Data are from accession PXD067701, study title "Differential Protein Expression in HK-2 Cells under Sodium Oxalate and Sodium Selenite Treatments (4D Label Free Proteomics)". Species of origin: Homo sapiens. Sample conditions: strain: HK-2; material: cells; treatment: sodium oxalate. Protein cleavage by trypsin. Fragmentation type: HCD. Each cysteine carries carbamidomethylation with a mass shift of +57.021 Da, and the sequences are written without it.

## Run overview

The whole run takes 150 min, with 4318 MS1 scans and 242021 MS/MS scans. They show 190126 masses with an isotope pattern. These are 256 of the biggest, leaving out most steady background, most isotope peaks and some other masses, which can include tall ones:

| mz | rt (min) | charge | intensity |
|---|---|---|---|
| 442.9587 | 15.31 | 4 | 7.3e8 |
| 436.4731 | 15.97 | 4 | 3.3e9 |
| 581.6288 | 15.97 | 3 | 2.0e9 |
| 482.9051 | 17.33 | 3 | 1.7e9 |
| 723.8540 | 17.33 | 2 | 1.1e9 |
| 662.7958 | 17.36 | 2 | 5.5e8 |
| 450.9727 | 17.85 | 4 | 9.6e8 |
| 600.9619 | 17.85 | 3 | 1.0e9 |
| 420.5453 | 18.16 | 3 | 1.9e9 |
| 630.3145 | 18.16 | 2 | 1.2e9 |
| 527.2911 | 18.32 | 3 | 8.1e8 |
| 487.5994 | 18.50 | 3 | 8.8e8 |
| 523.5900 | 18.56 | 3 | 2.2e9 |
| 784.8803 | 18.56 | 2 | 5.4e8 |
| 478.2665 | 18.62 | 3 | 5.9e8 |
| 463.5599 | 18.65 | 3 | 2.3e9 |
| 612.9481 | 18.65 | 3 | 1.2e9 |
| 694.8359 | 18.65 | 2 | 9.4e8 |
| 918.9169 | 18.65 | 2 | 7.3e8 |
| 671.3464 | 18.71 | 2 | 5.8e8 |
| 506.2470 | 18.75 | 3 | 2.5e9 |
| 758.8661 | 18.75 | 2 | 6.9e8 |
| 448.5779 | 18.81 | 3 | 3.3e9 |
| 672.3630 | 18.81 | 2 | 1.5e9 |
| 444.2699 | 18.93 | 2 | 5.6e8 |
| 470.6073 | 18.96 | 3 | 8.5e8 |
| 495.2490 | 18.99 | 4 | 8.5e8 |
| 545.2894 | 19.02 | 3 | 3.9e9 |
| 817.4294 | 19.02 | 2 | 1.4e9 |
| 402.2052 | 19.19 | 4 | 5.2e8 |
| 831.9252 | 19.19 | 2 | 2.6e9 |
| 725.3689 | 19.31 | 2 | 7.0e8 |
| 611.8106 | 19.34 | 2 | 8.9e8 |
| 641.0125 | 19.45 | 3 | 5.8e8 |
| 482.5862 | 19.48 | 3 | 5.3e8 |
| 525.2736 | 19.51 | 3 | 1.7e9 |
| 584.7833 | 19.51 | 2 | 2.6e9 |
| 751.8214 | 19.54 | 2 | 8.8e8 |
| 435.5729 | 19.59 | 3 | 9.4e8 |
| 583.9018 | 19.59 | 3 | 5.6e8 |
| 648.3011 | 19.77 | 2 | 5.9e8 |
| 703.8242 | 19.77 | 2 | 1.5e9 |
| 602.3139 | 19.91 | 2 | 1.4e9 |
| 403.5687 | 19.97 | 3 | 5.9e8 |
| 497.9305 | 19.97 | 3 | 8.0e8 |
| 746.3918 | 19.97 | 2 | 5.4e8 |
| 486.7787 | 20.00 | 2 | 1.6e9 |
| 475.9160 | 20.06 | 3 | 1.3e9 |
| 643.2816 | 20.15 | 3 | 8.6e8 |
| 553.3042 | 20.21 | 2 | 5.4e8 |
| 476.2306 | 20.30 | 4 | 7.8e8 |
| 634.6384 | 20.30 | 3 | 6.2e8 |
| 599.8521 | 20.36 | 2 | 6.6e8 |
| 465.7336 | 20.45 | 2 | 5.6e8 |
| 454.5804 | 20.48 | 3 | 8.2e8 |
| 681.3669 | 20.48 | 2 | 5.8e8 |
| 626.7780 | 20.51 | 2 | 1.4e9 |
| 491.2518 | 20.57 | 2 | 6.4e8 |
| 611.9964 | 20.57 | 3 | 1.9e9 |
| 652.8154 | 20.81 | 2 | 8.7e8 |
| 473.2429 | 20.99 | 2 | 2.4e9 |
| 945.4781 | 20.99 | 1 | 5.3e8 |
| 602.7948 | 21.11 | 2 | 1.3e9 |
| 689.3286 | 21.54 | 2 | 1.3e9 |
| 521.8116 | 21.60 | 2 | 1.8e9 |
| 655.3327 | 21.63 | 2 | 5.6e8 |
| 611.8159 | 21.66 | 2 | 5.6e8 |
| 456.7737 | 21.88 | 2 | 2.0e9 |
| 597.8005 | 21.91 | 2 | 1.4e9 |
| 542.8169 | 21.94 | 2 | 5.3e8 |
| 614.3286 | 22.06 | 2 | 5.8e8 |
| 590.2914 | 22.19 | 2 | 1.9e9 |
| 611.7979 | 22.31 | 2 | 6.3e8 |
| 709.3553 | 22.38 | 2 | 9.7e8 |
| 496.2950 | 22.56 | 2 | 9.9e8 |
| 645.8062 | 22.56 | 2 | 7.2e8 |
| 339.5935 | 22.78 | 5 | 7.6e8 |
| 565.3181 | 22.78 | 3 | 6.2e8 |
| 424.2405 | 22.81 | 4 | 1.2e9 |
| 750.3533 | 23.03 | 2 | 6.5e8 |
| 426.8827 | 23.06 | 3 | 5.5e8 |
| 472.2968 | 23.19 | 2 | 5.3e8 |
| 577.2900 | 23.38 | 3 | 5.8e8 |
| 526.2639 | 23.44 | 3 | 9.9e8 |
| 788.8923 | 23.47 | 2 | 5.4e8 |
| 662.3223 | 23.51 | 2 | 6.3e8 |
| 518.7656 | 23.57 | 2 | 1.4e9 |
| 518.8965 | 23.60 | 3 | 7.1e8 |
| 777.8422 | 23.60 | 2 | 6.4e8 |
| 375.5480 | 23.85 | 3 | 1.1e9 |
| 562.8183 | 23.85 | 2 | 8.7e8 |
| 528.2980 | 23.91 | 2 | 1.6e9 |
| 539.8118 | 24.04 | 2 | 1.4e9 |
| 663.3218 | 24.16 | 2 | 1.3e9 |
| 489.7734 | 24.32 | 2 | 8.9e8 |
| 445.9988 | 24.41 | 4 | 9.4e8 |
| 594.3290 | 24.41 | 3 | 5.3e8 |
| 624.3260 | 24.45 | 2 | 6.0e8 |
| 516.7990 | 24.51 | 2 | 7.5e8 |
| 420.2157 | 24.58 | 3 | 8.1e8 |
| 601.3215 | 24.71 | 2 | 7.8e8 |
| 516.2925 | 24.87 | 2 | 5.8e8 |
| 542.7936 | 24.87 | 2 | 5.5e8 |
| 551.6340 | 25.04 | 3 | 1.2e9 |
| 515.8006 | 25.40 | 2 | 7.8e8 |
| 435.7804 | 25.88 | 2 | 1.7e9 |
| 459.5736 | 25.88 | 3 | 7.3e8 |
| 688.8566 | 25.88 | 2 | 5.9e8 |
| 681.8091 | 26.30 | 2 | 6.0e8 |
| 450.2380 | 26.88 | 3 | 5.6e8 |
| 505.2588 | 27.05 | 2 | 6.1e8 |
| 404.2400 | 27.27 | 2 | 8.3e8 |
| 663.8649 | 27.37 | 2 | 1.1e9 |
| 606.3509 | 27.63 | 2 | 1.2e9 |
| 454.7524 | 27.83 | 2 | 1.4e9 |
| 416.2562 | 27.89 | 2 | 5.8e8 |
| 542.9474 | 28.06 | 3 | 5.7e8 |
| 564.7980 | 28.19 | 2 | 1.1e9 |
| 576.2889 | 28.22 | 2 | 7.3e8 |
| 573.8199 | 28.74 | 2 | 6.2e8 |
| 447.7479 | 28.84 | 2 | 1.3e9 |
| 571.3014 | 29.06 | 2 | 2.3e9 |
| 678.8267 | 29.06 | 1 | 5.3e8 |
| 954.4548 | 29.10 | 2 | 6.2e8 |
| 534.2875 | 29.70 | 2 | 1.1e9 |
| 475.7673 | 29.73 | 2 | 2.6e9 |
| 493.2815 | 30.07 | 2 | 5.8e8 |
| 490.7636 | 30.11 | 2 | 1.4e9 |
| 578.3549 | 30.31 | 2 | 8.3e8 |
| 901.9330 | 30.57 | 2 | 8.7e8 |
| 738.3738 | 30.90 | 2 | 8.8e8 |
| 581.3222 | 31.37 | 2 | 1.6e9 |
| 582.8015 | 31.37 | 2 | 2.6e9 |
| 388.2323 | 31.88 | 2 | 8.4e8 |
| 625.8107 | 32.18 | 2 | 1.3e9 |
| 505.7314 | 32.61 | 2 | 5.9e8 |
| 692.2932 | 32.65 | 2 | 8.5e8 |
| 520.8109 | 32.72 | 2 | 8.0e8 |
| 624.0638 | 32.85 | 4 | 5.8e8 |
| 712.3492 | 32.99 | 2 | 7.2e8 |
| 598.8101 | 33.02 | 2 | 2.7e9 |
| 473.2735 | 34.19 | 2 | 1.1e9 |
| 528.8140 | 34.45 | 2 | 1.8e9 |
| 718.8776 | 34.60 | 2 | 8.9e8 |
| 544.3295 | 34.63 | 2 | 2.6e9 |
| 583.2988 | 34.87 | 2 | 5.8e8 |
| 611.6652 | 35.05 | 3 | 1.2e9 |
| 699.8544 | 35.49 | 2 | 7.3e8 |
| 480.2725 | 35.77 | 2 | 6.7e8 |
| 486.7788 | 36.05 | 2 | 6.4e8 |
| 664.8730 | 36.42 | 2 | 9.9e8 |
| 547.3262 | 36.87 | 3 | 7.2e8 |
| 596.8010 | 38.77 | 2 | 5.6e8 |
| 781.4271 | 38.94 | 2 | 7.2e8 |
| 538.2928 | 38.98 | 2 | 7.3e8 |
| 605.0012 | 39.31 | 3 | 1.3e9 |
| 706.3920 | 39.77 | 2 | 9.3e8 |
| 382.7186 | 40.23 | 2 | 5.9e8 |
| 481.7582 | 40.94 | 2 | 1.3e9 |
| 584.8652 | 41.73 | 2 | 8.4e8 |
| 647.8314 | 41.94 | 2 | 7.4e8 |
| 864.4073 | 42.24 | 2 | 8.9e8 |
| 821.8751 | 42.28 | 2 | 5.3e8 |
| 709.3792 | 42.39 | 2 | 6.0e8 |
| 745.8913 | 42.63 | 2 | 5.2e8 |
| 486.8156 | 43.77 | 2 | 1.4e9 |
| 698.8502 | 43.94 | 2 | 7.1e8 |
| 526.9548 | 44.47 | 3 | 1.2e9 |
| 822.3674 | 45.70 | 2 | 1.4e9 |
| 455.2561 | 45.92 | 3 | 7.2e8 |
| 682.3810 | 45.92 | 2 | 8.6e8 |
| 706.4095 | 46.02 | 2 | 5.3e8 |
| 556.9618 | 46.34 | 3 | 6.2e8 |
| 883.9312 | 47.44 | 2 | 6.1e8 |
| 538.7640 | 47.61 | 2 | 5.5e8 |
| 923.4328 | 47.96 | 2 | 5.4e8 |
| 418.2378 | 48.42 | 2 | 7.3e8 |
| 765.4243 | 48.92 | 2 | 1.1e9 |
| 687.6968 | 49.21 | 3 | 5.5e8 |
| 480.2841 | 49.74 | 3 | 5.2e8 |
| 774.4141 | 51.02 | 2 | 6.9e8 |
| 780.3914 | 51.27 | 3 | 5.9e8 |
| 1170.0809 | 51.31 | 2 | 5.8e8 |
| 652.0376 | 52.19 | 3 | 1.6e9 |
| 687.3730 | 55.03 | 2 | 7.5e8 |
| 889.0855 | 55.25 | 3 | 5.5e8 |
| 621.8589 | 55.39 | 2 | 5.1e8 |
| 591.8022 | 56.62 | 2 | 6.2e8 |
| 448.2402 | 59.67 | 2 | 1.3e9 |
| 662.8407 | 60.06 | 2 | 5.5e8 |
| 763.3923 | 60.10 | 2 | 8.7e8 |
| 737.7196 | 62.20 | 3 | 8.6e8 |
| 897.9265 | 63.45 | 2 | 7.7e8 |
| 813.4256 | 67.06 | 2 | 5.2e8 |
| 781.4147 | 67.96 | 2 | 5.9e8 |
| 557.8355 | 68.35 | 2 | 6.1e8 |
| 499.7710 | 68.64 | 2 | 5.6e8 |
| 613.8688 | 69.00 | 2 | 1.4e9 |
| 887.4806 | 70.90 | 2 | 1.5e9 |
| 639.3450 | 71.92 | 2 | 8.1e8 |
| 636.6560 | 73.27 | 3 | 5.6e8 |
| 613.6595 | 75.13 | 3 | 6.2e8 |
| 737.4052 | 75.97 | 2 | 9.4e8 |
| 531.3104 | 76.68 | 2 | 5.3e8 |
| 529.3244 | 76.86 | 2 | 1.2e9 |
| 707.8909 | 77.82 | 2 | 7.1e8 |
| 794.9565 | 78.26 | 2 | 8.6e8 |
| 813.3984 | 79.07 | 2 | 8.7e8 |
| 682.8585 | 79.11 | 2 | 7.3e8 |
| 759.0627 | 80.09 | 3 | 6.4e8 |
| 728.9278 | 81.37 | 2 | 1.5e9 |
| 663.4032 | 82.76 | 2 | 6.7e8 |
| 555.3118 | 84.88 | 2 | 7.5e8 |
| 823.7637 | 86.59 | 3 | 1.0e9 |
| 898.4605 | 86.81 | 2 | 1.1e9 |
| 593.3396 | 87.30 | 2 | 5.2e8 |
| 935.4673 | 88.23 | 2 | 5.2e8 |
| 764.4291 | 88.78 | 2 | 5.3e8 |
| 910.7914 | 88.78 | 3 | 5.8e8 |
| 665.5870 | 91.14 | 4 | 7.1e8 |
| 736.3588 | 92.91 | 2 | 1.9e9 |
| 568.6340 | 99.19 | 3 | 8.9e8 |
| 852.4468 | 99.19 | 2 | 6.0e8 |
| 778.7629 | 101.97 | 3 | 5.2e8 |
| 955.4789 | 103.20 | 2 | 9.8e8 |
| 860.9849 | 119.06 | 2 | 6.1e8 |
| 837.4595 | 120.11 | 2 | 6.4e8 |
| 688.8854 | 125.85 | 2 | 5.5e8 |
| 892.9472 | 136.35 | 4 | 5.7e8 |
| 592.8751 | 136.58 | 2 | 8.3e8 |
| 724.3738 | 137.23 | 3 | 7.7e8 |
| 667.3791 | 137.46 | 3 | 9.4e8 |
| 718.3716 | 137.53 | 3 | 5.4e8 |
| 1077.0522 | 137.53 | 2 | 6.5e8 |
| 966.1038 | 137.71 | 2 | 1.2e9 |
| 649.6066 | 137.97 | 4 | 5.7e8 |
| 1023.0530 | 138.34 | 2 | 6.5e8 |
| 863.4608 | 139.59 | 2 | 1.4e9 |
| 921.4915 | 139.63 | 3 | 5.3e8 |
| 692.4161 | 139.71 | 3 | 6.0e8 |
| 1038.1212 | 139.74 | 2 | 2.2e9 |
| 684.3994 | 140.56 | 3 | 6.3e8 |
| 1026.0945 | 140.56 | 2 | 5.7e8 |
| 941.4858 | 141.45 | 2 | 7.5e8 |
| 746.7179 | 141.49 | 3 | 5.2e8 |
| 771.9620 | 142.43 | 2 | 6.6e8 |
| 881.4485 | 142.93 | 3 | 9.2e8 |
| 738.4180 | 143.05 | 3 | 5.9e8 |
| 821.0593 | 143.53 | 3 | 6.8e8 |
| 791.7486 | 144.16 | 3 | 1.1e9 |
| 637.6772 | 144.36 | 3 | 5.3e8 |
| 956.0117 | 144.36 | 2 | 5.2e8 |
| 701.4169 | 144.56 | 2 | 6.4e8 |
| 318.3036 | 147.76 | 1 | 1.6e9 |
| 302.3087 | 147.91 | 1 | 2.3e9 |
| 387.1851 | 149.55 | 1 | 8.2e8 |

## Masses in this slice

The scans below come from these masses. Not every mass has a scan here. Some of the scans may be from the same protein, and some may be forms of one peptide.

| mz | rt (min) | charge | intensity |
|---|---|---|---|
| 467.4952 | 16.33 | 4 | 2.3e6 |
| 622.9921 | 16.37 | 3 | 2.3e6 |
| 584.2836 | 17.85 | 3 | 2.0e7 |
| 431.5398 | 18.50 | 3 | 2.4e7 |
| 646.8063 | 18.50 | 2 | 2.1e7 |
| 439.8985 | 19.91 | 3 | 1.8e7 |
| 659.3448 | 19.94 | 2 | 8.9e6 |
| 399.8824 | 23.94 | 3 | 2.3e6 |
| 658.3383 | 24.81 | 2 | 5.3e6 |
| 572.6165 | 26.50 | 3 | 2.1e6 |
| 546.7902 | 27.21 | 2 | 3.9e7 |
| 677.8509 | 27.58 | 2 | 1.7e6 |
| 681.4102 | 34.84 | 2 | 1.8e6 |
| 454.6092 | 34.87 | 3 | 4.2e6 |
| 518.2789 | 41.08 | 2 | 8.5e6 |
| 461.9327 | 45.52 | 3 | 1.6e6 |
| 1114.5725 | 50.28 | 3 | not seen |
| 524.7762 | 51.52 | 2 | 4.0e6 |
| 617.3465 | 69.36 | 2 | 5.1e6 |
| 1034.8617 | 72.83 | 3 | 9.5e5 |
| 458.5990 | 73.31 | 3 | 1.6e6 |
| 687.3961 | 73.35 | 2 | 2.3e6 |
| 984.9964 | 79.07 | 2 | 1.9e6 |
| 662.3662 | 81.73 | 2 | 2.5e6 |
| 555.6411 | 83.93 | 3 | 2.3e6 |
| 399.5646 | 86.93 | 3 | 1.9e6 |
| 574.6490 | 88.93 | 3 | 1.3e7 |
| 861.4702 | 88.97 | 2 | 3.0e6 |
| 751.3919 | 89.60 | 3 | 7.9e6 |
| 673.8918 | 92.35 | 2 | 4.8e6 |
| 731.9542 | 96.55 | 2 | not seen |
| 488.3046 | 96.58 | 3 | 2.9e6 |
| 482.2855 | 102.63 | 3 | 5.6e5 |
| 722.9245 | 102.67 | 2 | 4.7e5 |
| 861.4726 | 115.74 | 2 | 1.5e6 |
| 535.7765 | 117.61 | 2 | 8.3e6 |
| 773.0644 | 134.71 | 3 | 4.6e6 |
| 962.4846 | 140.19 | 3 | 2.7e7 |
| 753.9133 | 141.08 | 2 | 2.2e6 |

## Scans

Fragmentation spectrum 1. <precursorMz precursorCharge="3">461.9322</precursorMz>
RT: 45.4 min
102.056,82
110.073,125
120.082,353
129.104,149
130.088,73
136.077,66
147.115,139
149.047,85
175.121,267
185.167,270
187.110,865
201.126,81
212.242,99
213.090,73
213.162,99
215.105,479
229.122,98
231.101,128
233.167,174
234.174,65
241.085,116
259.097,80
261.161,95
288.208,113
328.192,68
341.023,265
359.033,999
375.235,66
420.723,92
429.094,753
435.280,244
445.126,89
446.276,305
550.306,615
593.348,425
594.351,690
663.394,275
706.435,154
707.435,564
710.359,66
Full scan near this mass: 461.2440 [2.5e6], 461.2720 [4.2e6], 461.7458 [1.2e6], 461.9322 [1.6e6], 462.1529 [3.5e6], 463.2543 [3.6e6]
Peaks accounted for: none
Putative peptide: unidentified

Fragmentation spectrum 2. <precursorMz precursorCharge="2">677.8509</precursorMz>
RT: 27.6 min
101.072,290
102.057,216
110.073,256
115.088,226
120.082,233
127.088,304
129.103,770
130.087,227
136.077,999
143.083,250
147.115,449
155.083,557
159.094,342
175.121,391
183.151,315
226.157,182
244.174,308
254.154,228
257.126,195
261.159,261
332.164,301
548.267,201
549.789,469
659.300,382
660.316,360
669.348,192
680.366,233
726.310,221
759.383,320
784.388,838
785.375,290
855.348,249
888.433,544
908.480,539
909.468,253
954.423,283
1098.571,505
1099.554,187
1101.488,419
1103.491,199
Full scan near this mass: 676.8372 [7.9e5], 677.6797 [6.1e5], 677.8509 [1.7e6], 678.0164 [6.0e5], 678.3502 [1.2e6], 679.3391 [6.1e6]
Peaks accounted for: 101.072: immonium Q | 102.057: immonium E | 115.088: a2 | 129.103: y1-H2O | 130.087: y1-NH3 | 143.083: b2 | 147.115: y1 | 159.094: immonium W | 226.157: y2-H2O | 257.126: b3 | 549.789: y9++ | 759.383: y6 | 888.433: y7 | 1098.571: y9
Putative peptide: AANPIESQWNPK, high, 90%
Protein: DNA replication licensing factor MCM4 (MCM4, P33991)

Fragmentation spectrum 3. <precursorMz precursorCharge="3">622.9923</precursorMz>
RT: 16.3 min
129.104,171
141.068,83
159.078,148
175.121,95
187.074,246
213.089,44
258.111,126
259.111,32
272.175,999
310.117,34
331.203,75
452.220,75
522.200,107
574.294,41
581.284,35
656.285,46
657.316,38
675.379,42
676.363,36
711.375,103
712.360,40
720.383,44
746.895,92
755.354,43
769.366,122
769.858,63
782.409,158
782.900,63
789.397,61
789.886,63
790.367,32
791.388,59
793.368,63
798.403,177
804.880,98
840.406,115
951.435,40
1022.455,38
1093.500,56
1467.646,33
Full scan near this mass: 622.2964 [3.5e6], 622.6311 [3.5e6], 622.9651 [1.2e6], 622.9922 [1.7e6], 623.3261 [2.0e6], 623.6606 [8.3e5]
Peaks accounted for: 175.121: y1 | 272.175: y2 | 310.117: int DHG | 522.200: int PDHGD | 581.284: y5 | 675.379: b7 | 712.360: b14++ | 782.900: y15++ | 789.397: b16-H2O++ | 789.886: b16-NH3++ | 793.368: y7 | 798.403: b16++ | 951.435: y9
Putative peptide: KSSTVATLQGTPDHGDPR, high, 90%
Protein: Mitotic interactor and substrate of PLK1 (MISP, Q8IVT2)

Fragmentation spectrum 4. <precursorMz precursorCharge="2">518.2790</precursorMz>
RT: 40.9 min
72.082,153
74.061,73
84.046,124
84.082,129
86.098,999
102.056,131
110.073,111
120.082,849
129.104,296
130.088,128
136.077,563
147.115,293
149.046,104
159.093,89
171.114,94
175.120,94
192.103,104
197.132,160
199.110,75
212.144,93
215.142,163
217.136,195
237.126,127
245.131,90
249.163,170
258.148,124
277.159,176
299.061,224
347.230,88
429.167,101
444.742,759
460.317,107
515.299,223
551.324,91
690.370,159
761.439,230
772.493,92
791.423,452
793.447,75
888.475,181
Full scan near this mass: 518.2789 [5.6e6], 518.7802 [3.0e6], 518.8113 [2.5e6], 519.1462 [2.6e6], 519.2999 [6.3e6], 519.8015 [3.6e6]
Peaks accounted for: 74.061: immonium T | 84.082: immonium K-NH3 | 86.098: immonium L/I | 120.082: immonium F | 129.104: y1-H2O | 130.088: y1-NH3 | 147.115: y1 | 171.114: int PT-CO | 199.110: int PT | 217.136: a2 | 245.131: b2 | 347.230: y3 | 429.167: int PTDD | 444.742: y8++ | 460.317: y4 | 690.370: y6 | 791.423: y7 | 888.475: y8
Putative peptide: FPTDDISLK, very high, 99%
Protein: Neural cell adhesion molecule L1 (L1CAM, P32004)

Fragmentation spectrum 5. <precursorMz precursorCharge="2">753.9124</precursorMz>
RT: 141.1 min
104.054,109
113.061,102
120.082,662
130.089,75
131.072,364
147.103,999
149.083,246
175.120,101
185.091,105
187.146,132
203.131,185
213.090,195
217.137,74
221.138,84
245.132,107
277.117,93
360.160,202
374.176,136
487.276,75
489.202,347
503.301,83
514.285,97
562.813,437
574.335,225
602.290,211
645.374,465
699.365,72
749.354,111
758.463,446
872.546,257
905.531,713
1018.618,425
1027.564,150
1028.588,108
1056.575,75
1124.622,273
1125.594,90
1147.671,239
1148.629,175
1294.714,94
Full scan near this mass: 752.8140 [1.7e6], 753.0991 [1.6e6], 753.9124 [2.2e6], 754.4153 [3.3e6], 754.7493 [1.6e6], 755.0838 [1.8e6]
Peaks accounted for: 120.082: immonium F | 175.120: y1 | 185.091: a2 | 213.090: b2 | 217.137: int PF-CO | 245.132: int PF | 360.160: b3 | 374.176: int PFE | 489.202: b4 | 503.301: y4 | 574.335: y5 | 602.290: b5 | 645.374: y6 | 749.354: b6 | 758.463: y7 | 905.531: y8 | 1018.618: y9 | 1147.671: y10 | 1294.714: y11
Putative peptide: DPFELFIAATNIR, very high, 99%
Protein: RNA cytidine acetyltransferase (NAT10, Q9H0A0)

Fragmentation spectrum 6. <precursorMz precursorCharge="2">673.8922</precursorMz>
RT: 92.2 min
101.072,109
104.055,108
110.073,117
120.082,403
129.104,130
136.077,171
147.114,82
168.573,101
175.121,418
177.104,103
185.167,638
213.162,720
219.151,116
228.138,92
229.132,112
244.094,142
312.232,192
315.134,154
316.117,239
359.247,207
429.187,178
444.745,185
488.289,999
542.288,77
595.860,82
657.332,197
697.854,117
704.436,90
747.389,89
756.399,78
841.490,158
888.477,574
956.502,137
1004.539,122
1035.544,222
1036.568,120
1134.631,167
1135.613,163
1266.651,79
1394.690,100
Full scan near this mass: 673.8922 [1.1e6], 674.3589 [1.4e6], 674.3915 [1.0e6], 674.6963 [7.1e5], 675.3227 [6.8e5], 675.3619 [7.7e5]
Against scan 4, the neutral mass is about 311.23 Da heavier. Shared peaks include that scan's y1, y8 and y8++.
Peaks accounted for: 120.082: immonium F | 129.104: y1-H2O | 147.114: y1 | 185.167: a2 | 213.162: b2 | 312.232: b3 | 444.745: y8++ | 888.477: y8 | 1035.544: y9
Putative peptide: LVVFPTDDISLK, high, 90%
Protein: Neural cell adhesion molecule L1 (L1CAM, P32004)

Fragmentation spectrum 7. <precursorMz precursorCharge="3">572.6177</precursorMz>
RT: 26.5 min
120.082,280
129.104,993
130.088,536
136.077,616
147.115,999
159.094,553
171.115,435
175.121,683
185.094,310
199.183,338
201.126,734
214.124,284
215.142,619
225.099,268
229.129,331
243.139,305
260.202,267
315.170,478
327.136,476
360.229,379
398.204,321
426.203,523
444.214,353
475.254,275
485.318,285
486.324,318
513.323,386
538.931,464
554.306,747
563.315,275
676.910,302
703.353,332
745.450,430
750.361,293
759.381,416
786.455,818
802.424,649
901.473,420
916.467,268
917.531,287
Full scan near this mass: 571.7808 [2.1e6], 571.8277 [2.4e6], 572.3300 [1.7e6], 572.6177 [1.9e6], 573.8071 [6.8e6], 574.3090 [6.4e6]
Peaks accounted for: 129.104: y1-H2O | 130.088: y1-NH3 | 147.115: y1 | 171.115: a2 | 260.202: y2 | 750.361: y13-H2O++
Putative peptide: TPNDLTGEHSCIMLK, low, 40%
Protein: RNA cytidine acetyltransferase (NAT10, Q9H0A0), if the peptide is right

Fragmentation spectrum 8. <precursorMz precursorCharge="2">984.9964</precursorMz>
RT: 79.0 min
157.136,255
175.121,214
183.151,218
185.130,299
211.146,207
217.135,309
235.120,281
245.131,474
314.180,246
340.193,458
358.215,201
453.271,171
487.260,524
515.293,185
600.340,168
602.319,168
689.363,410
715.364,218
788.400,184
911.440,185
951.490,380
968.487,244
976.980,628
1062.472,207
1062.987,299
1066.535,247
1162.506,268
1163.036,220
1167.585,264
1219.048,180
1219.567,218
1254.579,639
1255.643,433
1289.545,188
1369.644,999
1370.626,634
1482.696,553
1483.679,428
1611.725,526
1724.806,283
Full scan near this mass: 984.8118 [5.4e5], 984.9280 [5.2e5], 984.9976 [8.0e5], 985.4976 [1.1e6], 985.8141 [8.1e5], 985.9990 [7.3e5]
Peaks accounted for: 175.121: y1 | 183.151: int PI-CO | 211.146: int PI | 217.135: a2 | 245.131: b2 | 358.215: b3 | 453.271: int PIEI | 487.260: b4 | 515.293: y5 | 600.340: b5 | 602.319: y6 | 689.363: y7 | 715.364: b6 | 911.440: y17++ | 951.490: y9 | 1066.535: y10 | 1167.585: y11 | 1254.579: y12 | 1369.644: y13 | 1482.696: y14 | 1611.725: y15 | 1724.806: y16
Putative peptide: FPIEIDSTDYVSSGPSVR, very high, 99%
Protein: Small ribosomal subunit protein mS35 (MRPS35, P82673)

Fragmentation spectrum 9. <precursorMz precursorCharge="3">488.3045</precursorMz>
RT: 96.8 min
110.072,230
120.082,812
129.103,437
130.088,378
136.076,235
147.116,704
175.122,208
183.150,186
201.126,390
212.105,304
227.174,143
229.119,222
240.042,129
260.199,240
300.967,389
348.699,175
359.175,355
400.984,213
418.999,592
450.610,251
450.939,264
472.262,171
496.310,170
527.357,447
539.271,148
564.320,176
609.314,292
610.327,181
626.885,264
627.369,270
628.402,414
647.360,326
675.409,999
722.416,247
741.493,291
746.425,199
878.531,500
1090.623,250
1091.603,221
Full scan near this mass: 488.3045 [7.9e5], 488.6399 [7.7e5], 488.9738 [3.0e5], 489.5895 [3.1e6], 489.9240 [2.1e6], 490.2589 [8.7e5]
Peaks accounted for: 110.072: immonium H | 120.082: immonium F | 129.103: y1-H2O | 130.088: y1-NH3 | 147.116: y1 | 183.150: a2 | 212.105: int PN | 260.199: y2 | 359.175: int PNF | 450.610: y12+++ | 472.262: b4 | 496.310: y9++ | 527.357: y5 | 626.885: y11++ | 628.402: y6 | 675.409: y12++ | 722.416: b6 | 741.493: y7 | 878.531: y8
Putative peptide: IPNFLHLTPVAIK, very high, 99%
Protein: Small ribosomal subunit protein mS35 (MRPS35, P82673)

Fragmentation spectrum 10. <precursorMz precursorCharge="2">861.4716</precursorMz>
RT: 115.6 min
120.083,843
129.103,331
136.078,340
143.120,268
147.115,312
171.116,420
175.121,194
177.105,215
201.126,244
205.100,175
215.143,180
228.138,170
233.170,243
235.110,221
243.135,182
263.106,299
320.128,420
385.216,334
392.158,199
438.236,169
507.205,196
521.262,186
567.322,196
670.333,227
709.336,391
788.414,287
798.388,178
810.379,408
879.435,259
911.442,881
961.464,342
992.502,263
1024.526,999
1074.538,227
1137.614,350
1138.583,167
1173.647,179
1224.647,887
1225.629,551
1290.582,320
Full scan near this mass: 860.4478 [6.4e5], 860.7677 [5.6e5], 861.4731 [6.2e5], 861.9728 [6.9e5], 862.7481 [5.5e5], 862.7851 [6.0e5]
Peaks accounted for: 143.120: a2 | 171.116: b2 | 175.121: y1 | 201.126: int IS | 215.143: int LT | 385.216: b4 | 567.322: b6-H2O | 709.336: y7 | 810.379: y8 | 911.442: y9 | 1024.526: y10 | 1137.614: y11 | 1224.647: y12
Putative peptide: GIVDISILTTGMSATSR, very high, 99%
Protein: DNA replication licensing factor MCM4 (MCM4, P33991)

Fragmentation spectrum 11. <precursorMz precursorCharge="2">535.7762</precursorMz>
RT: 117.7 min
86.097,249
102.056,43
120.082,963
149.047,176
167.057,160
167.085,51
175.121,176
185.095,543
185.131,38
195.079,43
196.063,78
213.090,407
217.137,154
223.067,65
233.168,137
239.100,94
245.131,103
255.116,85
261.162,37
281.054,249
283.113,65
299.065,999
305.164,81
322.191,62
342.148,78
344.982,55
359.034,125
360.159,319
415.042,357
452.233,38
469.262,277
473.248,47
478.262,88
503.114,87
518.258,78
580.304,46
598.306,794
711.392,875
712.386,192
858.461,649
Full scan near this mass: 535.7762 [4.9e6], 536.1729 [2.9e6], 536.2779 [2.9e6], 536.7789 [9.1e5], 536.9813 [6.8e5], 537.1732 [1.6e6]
Peaks accounted for: 86.097: immonium L/I | 102.056: immonium E | 120.082: immonium F | 175.121: y1 | 185.095: a2 | 195.079: b2-H2O | 213.090: b2 | 217.137: int PF-CO | 233.168: int FL-CO | 245.131: int PF | 261.162: int FL | 305.164: y2-NH3 | 322.191: y2 | 342.148: b3-H2O | 360.159: b3 | 452.233: y3-NH3 | 469.262: y3 | 473.248: b4 | 478.262: y7++ | 598.306: y4 | 711.392: y5 | 858.461: y6
Putative peptide: DPFLEFFR, very high, 99%
Protein: Copine-1 (CPNE1, Q99829)

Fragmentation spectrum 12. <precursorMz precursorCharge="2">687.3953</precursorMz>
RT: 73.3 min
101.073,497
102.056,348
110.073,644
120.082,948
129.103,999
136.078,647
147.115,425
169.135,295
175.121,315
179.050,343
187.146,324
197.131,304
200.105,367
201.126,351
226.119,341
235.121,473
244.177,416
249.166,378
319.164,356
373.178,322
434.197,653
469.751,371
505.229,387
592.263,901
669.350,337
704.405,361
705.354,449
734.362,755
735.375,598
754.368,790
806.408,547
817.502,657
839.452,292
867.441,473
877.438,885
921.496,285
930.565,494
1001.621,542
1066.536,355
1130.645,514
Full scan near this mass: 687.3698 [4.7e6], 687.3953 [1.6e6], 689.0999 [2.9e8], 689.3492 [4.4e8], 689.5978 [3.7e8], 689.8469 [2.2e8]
Peaks accounted for: 102.056: immonium E | 175.121: y1 | 226.119: b2-H2O | 373.178: b3 | 704.405: y6 | 817.502: y7 | 930.565: y8 | 1001.621: y9 | 1130.645: y10
Putative peptide: DKEAILDIITSR, high, 90%
Protein: Annexin A6 (ANXA6, P08133)

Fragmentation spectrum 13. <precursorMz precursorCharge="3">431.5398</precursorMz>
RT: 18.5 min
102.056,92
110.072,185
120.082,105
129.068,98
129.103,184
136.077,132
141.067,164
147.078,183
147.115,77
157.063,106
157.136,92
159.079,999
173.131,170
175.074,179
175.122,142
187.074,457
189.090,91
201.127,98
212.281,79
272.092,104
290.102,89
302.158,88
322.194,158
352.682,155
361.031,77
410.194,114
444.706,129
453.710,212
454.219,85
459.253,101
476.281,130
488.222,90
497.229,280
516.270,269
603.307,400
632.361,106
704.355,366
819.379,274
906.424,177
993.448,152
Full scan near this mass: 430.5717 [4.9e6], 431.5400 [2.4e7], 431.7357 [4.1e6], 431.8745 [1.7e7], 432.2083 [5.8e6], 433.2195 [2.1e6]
Peaks accounted for: 110.072: immonium H | 120.082: immonium F | 147.078: int SS-CO | 157.063: int SS-H2O | 159.079: a2 | 173.131: int LS-CO | 175.074: int SS | 175.122: y1 | 187.074: b2 | 189.090: int TS | 201.127: int LS | 272.092: int SSD-H2O | 290.102: int SSD | 302.158: y5++ | 322.194: y2 | 352.682: y6++ | 410.194: y7++ | 444.706: y8-H2O++ | 453.710: y8++ | 459.253: y3 | 488.222: y9-H2O++ | 497.229: y9++ | 516.270: y4 | 603.307: y5 | 704.355: y6 | 819.379: y7 | 906.424: y8 | 993.448: y9
Putative peptide: DALSSDTSGHFR, very high, 99%
Protein: Annexin A6 (ANXA6, P08133)

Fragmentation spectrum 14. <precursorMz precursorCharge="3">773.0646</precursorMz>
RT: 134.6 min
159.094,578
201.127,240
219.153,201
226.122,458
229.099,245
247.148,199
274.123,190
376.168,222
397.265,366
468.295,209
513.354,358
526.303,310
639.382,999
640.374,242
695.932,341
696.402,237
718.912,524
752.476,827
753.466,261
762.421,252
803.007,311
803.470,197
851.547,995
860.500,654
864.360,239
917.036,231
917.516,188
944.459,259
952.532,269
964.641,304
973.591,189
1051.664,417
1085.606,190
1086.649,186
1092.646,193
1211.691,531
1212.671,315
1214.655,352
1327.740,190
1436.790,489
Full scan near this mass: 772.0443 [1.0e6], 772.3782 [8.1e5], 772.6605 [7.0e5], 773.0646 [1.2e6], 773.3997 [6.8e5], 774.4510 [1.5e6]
Peaks accounted for: 159.094: immonium W | 201.127: int SI | 226.122: int PQ | 274.123: b2 | 397.265: y3 | 526.303: y4 | 639.382: y5 | 718.912: y12++ | 752.476: y6 | 762.421: y13++ | 851.547: y7 | 864.360: b7-NH3 | 964.641: y8 | 1051.664: y9 | 1211.691: y10 | 1436.790: y12
Putative peptide: WSMQNFSPQCSIVLLEHLK, very high, 99%
Protein: Polynucleotide 5'-hydroxyl-kinase NOL9 (NOL9, Q5SY16)

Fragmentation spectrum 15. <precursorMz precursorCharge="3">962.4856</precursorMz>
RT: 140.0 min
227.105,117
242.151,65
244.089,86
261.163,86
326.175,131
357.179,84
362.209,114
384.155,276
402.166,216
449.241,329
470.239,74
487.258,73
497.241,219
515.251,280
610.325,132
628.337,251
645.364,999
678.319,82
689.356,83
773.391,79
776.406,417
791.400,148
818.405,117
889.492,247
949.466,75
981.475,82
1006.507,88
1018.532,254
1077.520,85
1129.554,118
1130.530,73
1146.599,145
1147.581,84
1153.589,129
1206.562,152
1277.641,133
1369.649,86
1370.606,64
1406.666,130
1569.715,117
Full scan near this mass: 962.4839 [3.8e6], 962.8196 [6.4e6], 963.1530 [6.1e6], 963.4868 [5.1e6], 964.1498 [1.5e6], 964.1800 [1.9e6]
Peaks accounted for: 791.400: y6-H2O | 1369.649: b23++
Putative peptide: AN[+0.9840]ESRLEEADQLYRQAISM[+15.9949]RPDFK selected as M+1, very low, 20%; alternatively SEPPASMGLRYNTYVAPGRNASGHHSK selected as M+1, very low, 5%; alternatively ANESRLEEADQLYRQ[+0.9840]AISM[+15.9949]RPDFK selected as M+1, very low, 5%
Protein: Protein O-mannosyl-transferase TMTC3 (TMTC3, Q6ZXV5), if the peptide is right

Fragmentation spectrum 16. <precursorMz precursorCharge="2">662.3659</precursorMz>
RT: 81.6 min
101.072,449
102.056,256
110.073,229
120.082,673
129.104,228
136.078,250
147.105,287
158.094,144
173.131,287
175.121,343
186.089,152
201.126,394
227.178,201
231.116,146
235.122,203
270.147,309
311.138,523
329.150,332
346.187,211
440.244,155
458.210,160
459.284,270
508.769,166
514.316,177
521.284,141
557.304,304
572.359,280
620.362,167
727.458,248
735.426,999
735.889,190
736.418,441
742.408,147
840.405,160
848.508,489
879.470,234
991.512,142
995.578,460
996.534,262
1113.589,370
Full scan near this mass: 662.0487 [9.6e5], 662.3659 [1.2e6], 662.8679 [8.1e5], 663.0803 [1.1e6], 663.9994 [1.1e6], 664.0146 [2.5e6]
Peaks accounted for: 101.072: immonium Q | 102.056: a1 | 120.082: immonium F | 136.078: immonium Y | 158.094: y1-NH3 | 175.121: y1 | 227.178: int IL | 311.138: b3-H2O | 329.150: b3 | 346.187: y3 | 458.210: b4-H2O | 572.359: y5 | 735.426: y6 | 848.508: y7 | 995.578: y8
Putative peptide: EAQFIYILGNR, very high, 99%
Protein: Annexin A6 (ANXA6, P08133)

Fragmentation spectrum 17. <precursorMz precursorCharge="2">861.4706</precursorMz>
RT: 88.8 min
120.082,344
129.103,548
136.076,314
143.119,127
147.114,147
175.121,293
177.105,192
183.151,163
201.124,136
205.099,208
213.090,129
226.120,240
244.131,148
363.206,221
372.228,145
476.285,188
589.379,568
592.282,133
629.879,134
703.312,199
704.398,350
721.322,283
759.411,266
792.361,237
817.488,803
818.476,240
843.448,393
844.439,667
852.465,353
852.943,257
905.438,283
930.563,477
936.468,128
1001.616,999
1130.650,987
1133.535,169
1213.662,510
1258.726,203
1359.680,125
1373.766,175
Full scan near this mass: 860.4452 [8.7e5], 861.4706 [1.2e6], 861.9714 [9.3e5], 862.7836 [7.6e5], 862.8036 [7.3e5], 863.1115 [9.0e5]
Against scan 12, the neutral mass is about 348.15 Da heavier. The peaks in common include scan 12's y1, y6, y7, y8, y9 and y10. Moved by the same mass: that scan's b3 to 721.322 (b7 here).
Peaks accounted for: 120.082: immonium F | 175.121: y1 | 177.105: a2 | 205.099: b2 | 244.131: int DK | 363.206: y3 | 476.285: y4 | 589.379: y5 | 592.282: b6 | 629.879: y11++ | 703.312: b7-H2O | 704.398: y6 | 721.322: b7 | 759.411: y14++ | 792.361: b8 | 817.488: y7 | 852.465: precursor-H2O++ | 852.943: precursor-NH3++ | 905.438: b9 | 930.563: y8 | 1001.616: y9 | 1130.650: y10 | 1133.535: b11 | 1258.726: y11 | 1373.766: y12
Putative peptide: GFGSDKEAILDIITSR, very high, 99%
Protein: Annexin A6 (ANXA6, P08133)

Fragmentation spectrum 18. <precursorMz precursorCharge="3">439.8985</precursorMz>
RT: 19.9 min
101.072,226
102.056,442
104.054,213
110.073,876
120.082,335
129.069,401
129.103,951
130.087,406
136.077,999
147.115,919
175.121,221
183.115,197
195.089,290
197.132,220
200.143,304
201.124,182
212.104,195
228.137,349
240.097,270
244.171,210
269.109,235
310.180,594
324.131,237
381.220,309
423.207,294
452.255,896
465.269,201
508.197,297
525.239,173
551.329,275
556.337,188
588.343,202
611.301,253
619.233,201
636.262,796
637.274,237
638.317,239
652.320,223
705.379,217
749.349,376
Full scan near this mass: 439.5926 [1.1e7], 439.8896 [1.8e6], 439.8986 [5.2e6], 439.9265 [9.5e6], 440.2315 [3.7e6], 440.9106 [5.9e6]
Peaks accounted for: 101.072: immonium Q | 102.056: a1 | 104.054: immonium M | 110.073: immonium H | 129.103: y1-H2O | 130.087: y1-NH3 | 136.077: immonium Y | 147.115: y1 | 240.097: b2-H2O | 269.109: int MH | 310.180: y2 | 381.220: y3 | 452.255: y4 | 465.269: y8++ | 508.197: b4-H2O | 551.329: y5 | 636.262: b5-H2O | 749.349: b6-H2O
Putative peptide: EQMHQLVAAYK, very high, 99%
Protein: Annexin A6 (ANXA6, P08133)

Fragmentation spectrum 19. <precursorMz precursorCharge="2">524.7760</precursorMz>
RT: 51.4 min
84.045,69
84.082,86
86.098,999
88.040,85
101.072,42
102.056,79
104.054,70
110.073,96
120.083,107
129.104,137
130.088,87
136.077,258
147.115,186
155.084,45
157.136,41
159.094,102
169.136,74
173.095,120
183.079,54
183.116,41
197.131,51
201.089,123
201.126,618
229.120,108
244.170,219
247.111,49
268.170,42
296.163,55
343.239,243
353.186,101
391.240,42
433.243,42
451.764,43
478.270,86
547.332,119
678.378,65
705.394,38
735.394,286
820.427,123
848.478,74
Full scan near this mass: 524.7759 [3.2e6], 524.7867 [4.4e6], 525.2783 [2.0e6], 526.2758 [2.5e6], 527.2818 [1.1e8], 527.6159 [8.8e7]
Peaks accounted for: 84.082: immonium K-NH3 | 86.098: immonium L/I | 88.040: a1 | 120.083: immonium F | 129.104: y1-H2O | 130.088: y1-NH3 | 147.115: y1 | 201.126: a2 | 229.120: b2 | 244.170: y2 | 391.240: y3 | 478.270: y4 | 705.394: y6 | 820.427: y7
Putative peptide: DLDNISFPK, very high, 99%
Protein: Proteasome subunit beta type-2 (PSMB2, P49721)

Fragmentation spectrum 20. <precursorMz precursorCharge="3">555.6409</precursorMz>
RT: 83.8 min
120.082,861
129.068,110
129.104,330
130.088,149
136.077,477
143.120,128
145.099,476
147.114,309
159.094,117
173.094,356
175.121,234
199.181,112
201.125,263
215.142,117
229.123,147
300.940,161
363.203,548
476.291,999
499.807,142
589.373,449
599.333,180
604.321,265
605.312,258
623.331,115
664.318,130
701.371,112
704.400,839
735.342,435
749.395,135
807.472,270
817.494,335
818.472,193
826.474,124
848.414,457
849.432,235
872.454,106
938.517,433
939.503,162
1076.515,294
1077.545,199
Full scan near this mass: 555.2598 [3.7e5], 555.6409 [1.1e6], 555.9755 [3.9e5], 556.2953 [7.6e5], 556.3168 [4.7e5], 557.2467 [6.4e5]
Relative to scan 17, this peptide measures about 57.03 Da lighter. Shared peaks include scan 17's y1, y3, y4, y5, y6 and y7. Shifted by that mass: that scan's b8 to 735.342 (b7 here), b9 to 848.414 (b8 here), b11 to 1076.515 (b10 here).
Peaks accounted for: 120.082: immonium F | 175.121: y1 | 201.125: int LD-CO | 215.142: int IT | 229.123: int LD | 363.203: y3 | 476.291: y4 | 589.373: y5 | 704.400: y6 | 735.342: b7 | 817.494: y7 | 848.414: b8 | 1076.515: b10
Putative peptide: FGSDKEAILDIITSR, very high, 99%
Protein: Annexin A6 (ANXA6, P08133)

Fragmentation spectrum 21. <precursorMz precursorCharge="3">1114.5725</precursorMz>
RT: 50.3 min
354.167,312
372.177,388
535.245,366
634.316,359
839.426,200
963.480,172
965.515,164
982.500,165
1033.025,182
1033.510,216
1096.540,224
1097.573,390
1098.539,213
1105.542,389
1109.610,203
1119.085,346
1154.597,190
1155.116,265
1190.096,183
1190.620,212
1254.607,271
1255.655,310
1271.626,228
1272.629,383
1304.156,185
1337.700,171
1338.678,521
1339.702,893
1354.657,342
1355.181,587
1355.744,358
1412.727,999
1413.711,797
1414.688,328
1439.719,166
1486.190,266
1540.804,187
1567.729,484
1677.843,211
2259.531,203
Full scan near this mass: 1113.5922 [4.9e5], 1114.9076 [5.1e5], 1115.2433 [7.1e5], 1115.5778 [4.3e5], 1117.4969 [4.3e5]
Peaks accounted for: 839.426: y15++ | 963.480: y9 | 1105.542: b10 | 1119.085: y19++ | 1154.597: y20++ | 1190.096: b20++ | 1254.607: y22++ | 1304.156: y23++ | 1354.657: y24++ | 1540.804: y14 | 1677.843: y15
Putative peptide: HAYYVTVEAAPYWLHKPQSHLYGPGETAR, high, 90%
Protein: Neural cell adhesion molecule L1 (L1CAM, P32004)

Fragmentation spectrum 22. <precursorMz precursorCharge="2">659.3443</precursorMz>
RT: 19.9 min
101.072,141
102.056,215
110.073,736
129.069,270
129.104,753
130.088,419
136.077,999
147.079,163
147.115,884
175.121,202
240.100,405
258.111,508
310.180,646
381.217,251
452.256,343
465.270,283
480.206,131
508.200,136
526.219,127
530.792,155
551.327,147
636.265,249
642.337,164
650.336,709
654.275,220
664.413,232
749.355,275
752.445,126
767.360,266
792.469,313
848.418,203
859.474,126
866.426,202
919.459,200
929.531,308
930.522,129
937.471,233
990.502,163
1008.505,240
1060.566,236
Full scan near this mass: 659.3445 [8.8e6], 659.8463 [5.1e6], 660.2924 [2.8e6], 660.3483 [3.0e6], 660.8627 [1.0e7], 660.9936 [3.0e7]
The same neutral mass as scan 18, at another charge and at about the same time. The peaks in common include that scan's y1, y2, y3, y4, y5 and y8++.
Peaks accounted for: 101.072: immonium Q | 102.056: a1 | 110.073: immonium H | 129.104: y1-H2O | 130.088: y1-NH3 | 136.077: immonium Y | 147.115: y1 | 240.100: b2-H2O | 258.111: b2 | 310.180: y2 | 381.217: y3 | 452.256: y4 | 465.270: y8++ | 508.200: b4-H2O | 526.219: b4 | 530.792: y9++ | 551.327: y5 | 636.265: b5-H2O | 650.336: precursor-H2O++ | 654.275: b5 | 664.413: y6 | 749.355: b6-H2O | 767.360: b6 | 792.469: y7 | 848.418: b7-H2O | 866.426: b7 | 919.459: b8-H2O | 929.531: y8 | 937.471: b8 | 990.502: b9-H2O | 1008.505: b9 | 1060.566: y9
Putative peptide: EQMHQLVAAYK, very high, 99%
Protein: Annexin A6 (ANXA6, P08133)

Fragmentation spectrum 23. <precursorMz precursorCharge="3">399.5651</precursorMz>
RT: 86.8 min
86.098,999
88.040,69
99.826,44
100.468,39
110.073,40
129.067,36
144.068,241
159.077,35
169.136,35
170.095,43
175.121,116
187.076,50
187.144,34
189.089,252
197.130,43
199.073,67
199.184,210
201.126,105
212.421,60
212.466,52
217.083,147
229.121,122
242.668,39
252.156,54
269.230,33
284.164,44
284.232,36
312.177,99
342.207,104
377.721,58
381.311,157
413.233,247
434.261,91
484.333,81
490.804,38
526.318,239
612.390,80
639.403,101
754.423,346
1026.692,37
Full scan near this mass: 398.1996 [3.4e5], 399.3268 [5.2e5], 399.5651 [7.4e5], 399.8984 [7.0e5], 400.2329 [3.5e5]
Peaks accounted for: 86.098: immonium L/I | 88.040: a1 | 110.073: immonium H | 175.121: y1 | 189.089: a2 | 199.073: b2-H2O | 201.126: int ID-CO | 217.083: b2 | 229.121: int ID | 312.177: y2 | 342.207: int IID | 377.721: y6++ | 413.233: y3 | 434.261: y7++ | 490.804: y8++ | 526.318: y4 | 639.403: y5 | 754.423: y6
Putative peptide: DTIIDIITHR, very high, 99%
Protein: Annexin A6 (ANXA6, P08133)

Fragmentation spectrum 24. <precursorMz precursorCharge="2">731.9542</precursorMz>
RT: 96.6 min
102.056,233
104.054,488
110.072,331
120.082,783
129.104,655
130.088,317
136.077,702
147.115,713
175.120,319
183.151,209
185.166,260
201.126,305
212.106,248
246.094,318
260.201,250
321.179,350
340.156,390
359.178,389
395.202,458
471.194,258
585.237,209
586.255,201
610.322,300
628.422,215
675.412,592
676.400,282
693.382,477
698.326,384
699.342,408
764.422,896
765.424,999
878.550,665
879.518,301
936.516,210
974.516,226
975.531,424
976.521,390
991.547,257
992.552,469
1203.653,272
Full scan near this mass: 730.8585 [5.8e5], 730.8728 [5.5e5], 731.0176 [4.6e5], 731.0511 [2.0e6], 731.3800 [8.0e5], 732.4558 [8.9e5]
Same neutral mass as scan 9, at another charge and at about the same time. Recurring here: scan 9's y1, y2, y8 and y12++.
Peaks accounted for: 110.072: immonium H | 120.082: immonium F | 129.104: y1-H2O | 130.088: y1-NH3 | 147.115: y1 | 183.151: a2 | 260.201: y2 | 359.178: int PNF | 628.422: y6 | 675.412: y12++ | 878.550: y8
Putative peptide: IPNFLHLTPVAIK, high, 90%
Protein: Small ribosomal subunit protein mS35 (MRPS35, P82673)

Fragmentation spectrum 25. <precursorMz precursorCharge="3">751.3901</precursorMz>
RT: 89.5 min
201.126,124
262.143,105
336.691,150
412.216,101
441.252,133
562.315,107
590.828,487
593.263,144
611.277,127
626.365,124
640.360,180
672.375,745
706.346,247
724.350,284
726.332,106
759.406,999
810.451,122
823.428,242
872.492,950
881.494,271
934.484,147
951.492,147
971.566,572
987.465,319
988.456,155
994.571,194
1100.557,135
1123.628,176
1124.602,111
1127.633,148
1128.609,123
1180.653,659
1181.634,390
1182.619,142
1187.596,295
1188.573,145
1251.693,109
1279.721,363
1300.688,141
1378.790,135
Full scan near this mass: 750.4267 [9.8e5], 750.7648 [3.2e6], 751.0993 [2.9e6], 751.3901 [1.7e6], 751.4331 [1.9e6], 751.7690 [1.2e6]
Peaks accounted for: none
Putative peptide: no peptide assigned

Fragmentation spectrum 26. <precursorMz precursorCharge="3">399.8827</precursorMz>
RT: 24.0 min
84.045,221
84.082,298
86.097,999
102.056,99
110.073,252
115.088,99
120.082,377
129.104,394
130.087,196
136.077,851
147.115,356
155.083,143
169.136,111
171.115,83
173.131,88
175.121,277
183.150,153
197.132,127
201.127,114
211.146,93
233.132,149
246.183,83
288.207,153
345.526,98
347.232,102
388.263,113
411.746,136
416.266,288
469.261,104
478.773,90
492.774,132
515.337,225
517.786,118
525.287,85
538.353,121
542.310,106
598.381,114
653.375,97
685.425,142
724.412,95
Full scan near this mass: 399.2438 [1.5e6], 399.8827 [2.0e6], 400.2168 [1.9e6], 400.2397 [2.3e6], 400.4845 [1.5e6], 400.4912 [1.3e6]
Peaks accounted for: 86.097: immonium L/I | 110.073: immonium H | 120.082: immonium F | 136.077: immonium Y | 175.121: y1 | 233.132: a2 | 288.207: y2 | 345.526: y8+++ | 411.746: y6++ | 469.261: y7++ | 517.786: y8++ | 538.353: y4 | 685.425: y5
Putative peptide: YPDHFHLLR, very high, 99%
Protein: Serine/threonine-protein phosphatase 5 (PPP5C, P53041)

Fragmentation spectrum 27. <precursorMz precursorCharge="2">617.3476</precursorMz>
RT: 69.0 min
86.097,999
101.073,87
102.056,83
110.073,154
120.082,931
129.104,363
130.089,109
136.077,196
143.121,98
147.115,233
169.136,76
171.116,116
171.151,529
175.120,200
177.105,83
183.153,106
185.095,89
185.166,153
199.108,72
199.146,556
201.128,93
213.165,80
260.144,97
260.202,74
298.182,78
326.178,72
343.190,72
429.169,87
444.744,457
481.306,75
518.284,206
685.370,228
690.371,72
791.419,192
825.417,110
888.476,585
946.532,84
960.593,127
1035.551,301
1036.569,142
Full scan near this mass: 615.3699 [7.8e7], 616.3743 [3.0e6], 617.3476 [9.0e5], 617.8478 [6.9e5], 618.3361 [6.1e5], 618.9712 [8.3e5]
Relative to scan 6, this peptide measures about 113.09 Da lighter. Recurring here: that scan's y1, y8, y8++ and y9. Shifted by that mass: scan 6's b3 to 199.146 (b2 here).
Peaks accounted for: 86.097: immonium L/I | 120.082: immonium F | 129.104: y1-H2O | 130.089: y1-NH3 | 147.115: y1 | 171.151: a2 | 199.146: b2 | 201.128: int IS | 260.202: y2 | 429.169: int PTDD | 444.744: y8++ | 518.284: y9++ | 690.371: y6 | 791.419: y7 | 888.476: y8 | 1035.551: y9
Putative peptide: VVFPTDDISLK, very high, 99%
Protein: Neural cell adhesion molecule L1 (L1CAM, P32004)

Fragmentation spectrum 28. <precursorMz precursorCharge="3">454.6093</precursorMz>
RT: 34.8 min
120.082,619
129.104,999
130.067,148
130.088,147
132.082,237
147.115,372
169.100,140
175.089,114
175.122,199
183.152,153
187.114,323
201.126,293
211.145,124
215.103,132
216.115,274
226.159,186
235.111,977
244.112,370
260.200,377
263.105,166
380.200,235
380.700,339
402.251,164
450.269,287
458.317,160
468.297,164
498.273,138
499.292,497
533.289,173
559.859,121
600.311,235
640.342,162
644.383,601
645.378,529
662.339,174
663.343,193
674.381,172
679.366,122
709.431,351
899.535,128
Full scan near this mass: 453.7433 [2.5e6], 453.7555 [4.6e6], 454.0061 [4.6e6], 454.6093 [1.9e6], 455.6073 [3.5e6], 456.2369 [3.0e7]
Peaks accounted for: 129.104: y1-H2O | 130.088: y1-NH3 | 147.115: y1 | 201.126: y2-NH3 | 216.115: a2 | 244.112: b2 | 499.292: y5 | 559.859: y11++ | 644.383: y12-NH3++ | 709.431: y7
Putative peptide: GWAPLKPLPPSAK, high, 85%
Protein: Copine-1 (CPNE1, Q99829)

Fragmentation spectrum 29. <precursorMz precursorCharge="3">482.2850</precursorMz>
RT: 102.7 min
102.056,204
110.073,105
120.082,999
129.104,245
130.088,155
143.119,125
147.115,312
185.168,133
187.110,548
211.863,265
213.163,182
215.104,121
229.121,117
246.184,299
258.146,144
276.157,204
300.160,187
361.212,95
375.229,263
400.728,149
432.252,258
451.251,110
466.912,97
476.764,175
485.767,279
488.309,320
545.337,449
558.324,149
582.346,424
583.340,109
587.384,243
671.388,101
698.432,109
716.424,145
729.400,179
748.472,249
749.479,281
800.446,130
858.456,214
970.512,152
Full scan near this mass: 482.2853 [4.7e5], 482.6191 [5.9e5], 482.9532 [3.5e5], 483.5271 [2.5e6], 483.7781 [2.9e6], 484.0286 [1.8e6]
Peaks accounted for: 102.056: immonium E | 120.082: immonium F | 129.104: y1-H2O | 130.088: y1-NH3 | 147.115: y1 | 185.168: int VL-CO | 213.163: int VL | 229.121: int EV | 258.146: y2-H2O | 276.157: y2 | 375.229: y3 | 432.252: y7++ | 451.251: b4-H2O | 488.309: y4 | 582.346: b5 | 587.384: y5 | 716.424: y6 | 729.400: b6 | 858.456: b7
Putative peptide: KPWGLFEVLVEK, very high, 99%
Protein: SRSF protein kinase 1 (SRPK1, Q96SB4)

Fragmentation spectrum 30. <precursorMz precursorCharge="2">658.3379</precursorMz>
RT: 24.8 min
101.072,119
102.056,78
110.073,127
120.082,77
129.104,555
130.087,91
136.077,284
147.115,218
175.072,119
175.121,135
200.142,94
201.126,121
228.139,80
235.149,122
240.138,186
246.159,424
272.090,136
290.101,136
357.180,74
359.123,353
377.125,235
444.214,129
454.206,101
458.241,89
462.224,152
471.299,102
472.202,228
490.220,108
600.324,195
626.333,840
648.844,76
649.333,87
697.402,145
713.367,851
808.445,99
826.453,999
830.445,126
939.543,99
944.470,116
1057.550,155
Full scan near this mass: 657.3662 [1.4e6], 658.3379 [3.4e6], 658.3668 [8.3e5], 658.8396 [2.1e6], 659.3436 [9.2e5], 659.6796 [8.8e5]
Peaks accounted for: 175.072: b2 | 175.121: y1 | 201.126: int SI | 246.159: y2 | 272.090: b3-H2O | 290.101: b3 | 359.123: b4-H2O | 458.241: y4 | 462.224: a5 | 490.220: b5 | 626.333: y6 | 649.333: precursor-H2O++ | 713.367: y7 | 808.445: y8-H2O | 826.453: y8 | 939.543: y9
Putative peptide: SSDSILSPAPDAR, very high, 99%
Protein: Mitotic interactor and substrate of PLK1 (MISP, Q8IVT2)

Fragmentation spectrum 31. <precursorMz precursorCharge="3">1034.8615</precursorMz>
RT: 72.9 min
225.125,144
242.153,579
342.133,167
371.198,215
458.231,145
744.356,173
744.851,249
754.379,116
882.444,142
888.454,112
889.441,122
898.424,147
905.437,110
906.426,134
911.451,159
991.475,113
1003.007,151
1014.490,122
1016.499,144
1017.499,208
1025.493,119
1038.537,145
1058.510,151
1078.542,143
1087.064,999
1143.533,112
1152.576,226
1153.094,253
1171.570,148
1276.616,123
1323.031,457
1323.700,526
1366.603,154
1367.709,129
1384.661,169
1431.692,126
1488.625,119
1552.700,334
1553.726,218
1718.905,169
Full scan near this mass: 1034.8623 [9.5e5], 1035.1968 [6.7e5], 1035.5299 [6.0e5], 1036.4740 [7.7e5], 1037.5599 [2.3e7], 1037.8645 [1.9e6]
Peaks accounted for: 225.125: b2-NH3 | 242.153: b2 | 371.198: b3 | 458.231: b4 | 911.451: y8 | 1003.007: y18++ | 1014.490: b19-NH3++ | 1038.537: y19++ | 1058.510: y9 | 1078.542: y20-NH3++ | 1087.064: y20++ | 1152.576: y21++ | 1366.603: b13-H2O | 1718.905: y15
Putative peptide: LQESPEDMPAGQTPHTVILFAHNDLVDK, high, 90%
Protein: DNA replication licensing factor MCM4 (MCM4, P33991)

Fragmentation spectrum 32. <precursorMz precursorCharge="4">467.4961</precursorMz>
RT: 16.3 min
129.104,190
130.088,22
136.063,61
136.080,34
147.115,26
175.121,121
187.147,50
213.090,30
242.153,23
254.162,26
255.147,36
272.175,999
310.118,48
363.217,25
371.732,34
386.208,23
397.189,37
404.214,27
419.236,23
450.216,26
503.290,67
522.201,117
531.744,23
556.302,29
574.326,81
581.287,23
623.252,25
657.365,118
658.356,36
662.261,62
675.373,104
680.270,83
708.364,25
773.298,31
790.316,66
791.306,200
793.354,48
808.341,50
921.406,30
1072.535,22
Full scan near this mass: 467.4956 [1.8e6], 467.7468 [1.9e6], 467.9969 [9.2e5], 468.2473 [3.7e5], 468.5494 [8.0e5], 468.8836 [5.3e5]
Same neutral mass as scan 3, at another charge and at about the same time. The peaks in common include that scan's b7, y1, y2, y5 and y7.
Peaks accounted for: 175.121: y1 | 213.090: int PD | 242.153: int LQ | 254.162: y2-H2O | 255.147: y2-NH3 | 272.175: y2 | 310.118: int DHG | 386.208: b4-H2O | 397.189: y7++ | 404.214: b4 | 503.290: b5 | 522.201: int PDHGD | 531.744: y10-NH3++ | 574.326: b6 | 581.287: y5 | 657.365: b7-H2O | 658.356: b7-NH3 | 675.373: b7 | 793.354: y7
Putative peptide: KSSTVATLQGTPDHGDPR, high, 90%
Protein: Mitotic interactor and substrate of PLK1 (MISP, Q8IVT2)

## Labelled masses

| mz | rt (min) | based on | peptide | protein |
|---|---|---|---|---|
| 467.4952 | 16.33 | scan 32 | KSSTVATLQGTPDHGDPR | MISP |
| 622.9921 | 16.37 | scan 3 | KSSTVATLQGTPDHGDPR | MISP |
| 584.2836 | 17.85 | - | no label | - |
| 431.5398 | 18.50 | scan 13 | DALSSDTSGHFR | ANXA6 |
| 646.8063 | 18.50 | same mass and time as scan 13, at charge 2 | DALSSDTSGHFR | ANXA6 |
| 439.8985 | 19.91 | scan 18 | EQMHQLVAAYK | ANXA6 |
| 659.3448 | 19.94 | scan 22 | EQMHQLVAAYK | ANXA6 |
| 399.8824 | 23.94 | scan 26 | YPDHFHLLR | PPP5C |
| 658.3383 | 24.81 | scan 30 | SSDSILSPAPDAR | MISP |
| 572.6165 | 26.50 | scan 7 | TPNDLTGEHSCIMLK (only a guess) | NAT10, if the peptide is right |
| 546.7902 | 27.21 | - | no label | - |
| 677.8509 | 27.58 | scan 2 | AANPIESQWNPK | MCM4 |
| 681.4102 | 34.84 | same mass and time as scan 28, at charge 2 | GWAPLKPLPPSAK | CPNE1 |
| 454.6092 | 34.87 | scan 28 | GWAPLKPLPPSAK | CPNE1 |
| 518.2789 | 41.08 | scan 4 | FPTDDISLK | L1CAM |
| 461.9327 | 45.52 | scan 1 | no label | - |
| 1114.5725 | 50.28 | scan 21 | HAYYVTVEAAPYWLHKPQSHLYGPGETAR | L1CAM |
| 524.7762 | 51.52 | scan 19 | DLDNISFPK | PSMB2 |
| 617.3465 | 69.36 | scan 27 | VVFPTDDISLK | L1CAM |
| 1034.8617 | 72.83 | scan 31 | LQESPEDMPAGQTPHTVILFAHNDLVDK | MCM4 |
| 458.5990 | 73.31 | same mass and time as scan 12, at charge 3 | DKEAILDIITSR | ANXA6 |
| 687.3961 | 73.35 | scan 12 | DKEAILDIITSR | ANXA6 |
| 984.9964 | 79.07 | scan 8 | FPIEIDSTDYVSSGPSVR | MRPS35 |
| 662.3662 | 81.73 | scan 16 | EAQFIYILGNR | ANXA6 |
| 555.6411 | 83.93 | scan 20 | FGSDKEAILDIITSR | ANXA6 |
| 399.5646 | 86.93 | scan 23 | DTIIDIITHR | ANXA6 |
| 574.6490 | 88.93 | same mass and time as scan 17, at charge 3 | GFGSDKEAILDIITSR | ANXA6 |
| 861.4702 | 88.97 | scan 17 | GFGSDKEAILDIITSR | ANXA6 |
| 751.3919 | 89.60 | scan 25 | no label | - |
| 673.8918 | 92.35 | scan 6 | LVVFPTDDISLK | L1CAM |
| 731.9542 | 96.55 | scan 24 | IPNFLHLTPVAIK | MRPS35 |
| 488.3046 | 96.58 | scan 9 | IPNFLHLTPVAIK | MRPS35 |
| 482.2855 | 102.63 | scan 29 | KPWGLFEVLVEK | SRPK1 |
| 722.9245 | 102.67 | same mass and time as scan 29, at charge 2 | KPWGLFEVLVEK | SRPK1 |
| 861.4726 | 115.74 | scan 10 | GIVDISILTTGMSATSR | MCM4 |
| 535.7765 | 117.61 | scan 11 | DPFLEFFR | CPNE1 |
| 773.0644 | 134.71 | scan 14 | WSMQNFSPQCSIVLLEHLK | NOL9 |
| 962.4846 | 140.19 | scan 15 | AN[+0.9840]ESRLEEADQLYRQAISM[+15.9949]RPDFK selected as M+1 (only a guess) | TMTC3, if the peptide is right |
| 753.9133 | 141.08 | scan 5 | DPFELFIAATNIR | NAT10 |

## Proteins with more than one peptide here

- Scans 2, 10 and 31: 3 peptides of DNA replication licensing factor MCM4 (MCM4, P33991). These scans cover residues 354-381, 616-627 and 779-795 of its 863 residues.
- Scans 3, 30 and 32: 2 peptides of Mitotic interactor and substrate of PLK1 (MISP, Q8IVT2). These scans cover residues 154-171 and 394-406 of its 679 residues.
- Scans 4, 6, 21 and 27: 4 peptides of Neural cell adhesion molecule L1 (L1CAM, P32004). These scans cover residues 45-56 and 323-351 of its 1257 residues.
- Scans 8, 9 and 24: 2 peptides of Small ribosomal subunit protein mS35 (MRPS35, P82673). These scans cover residues 108-120 and 147-164 of its 323 residues.
- Scans 11 and 28: 2 peptides of Copine-1 (CPNE1, Q99829). These scans cover residues 159-166 and 517-529 of its 537 residues.
- Scans 12, 13, 16, 17, 18, 20, 22 and 23: 7 peptides of Annexin A6 (ANXA6, P08133). These scans cover residues 35-50, 125-135, 196-206, 384-393 and 487-498 of its 673 residues.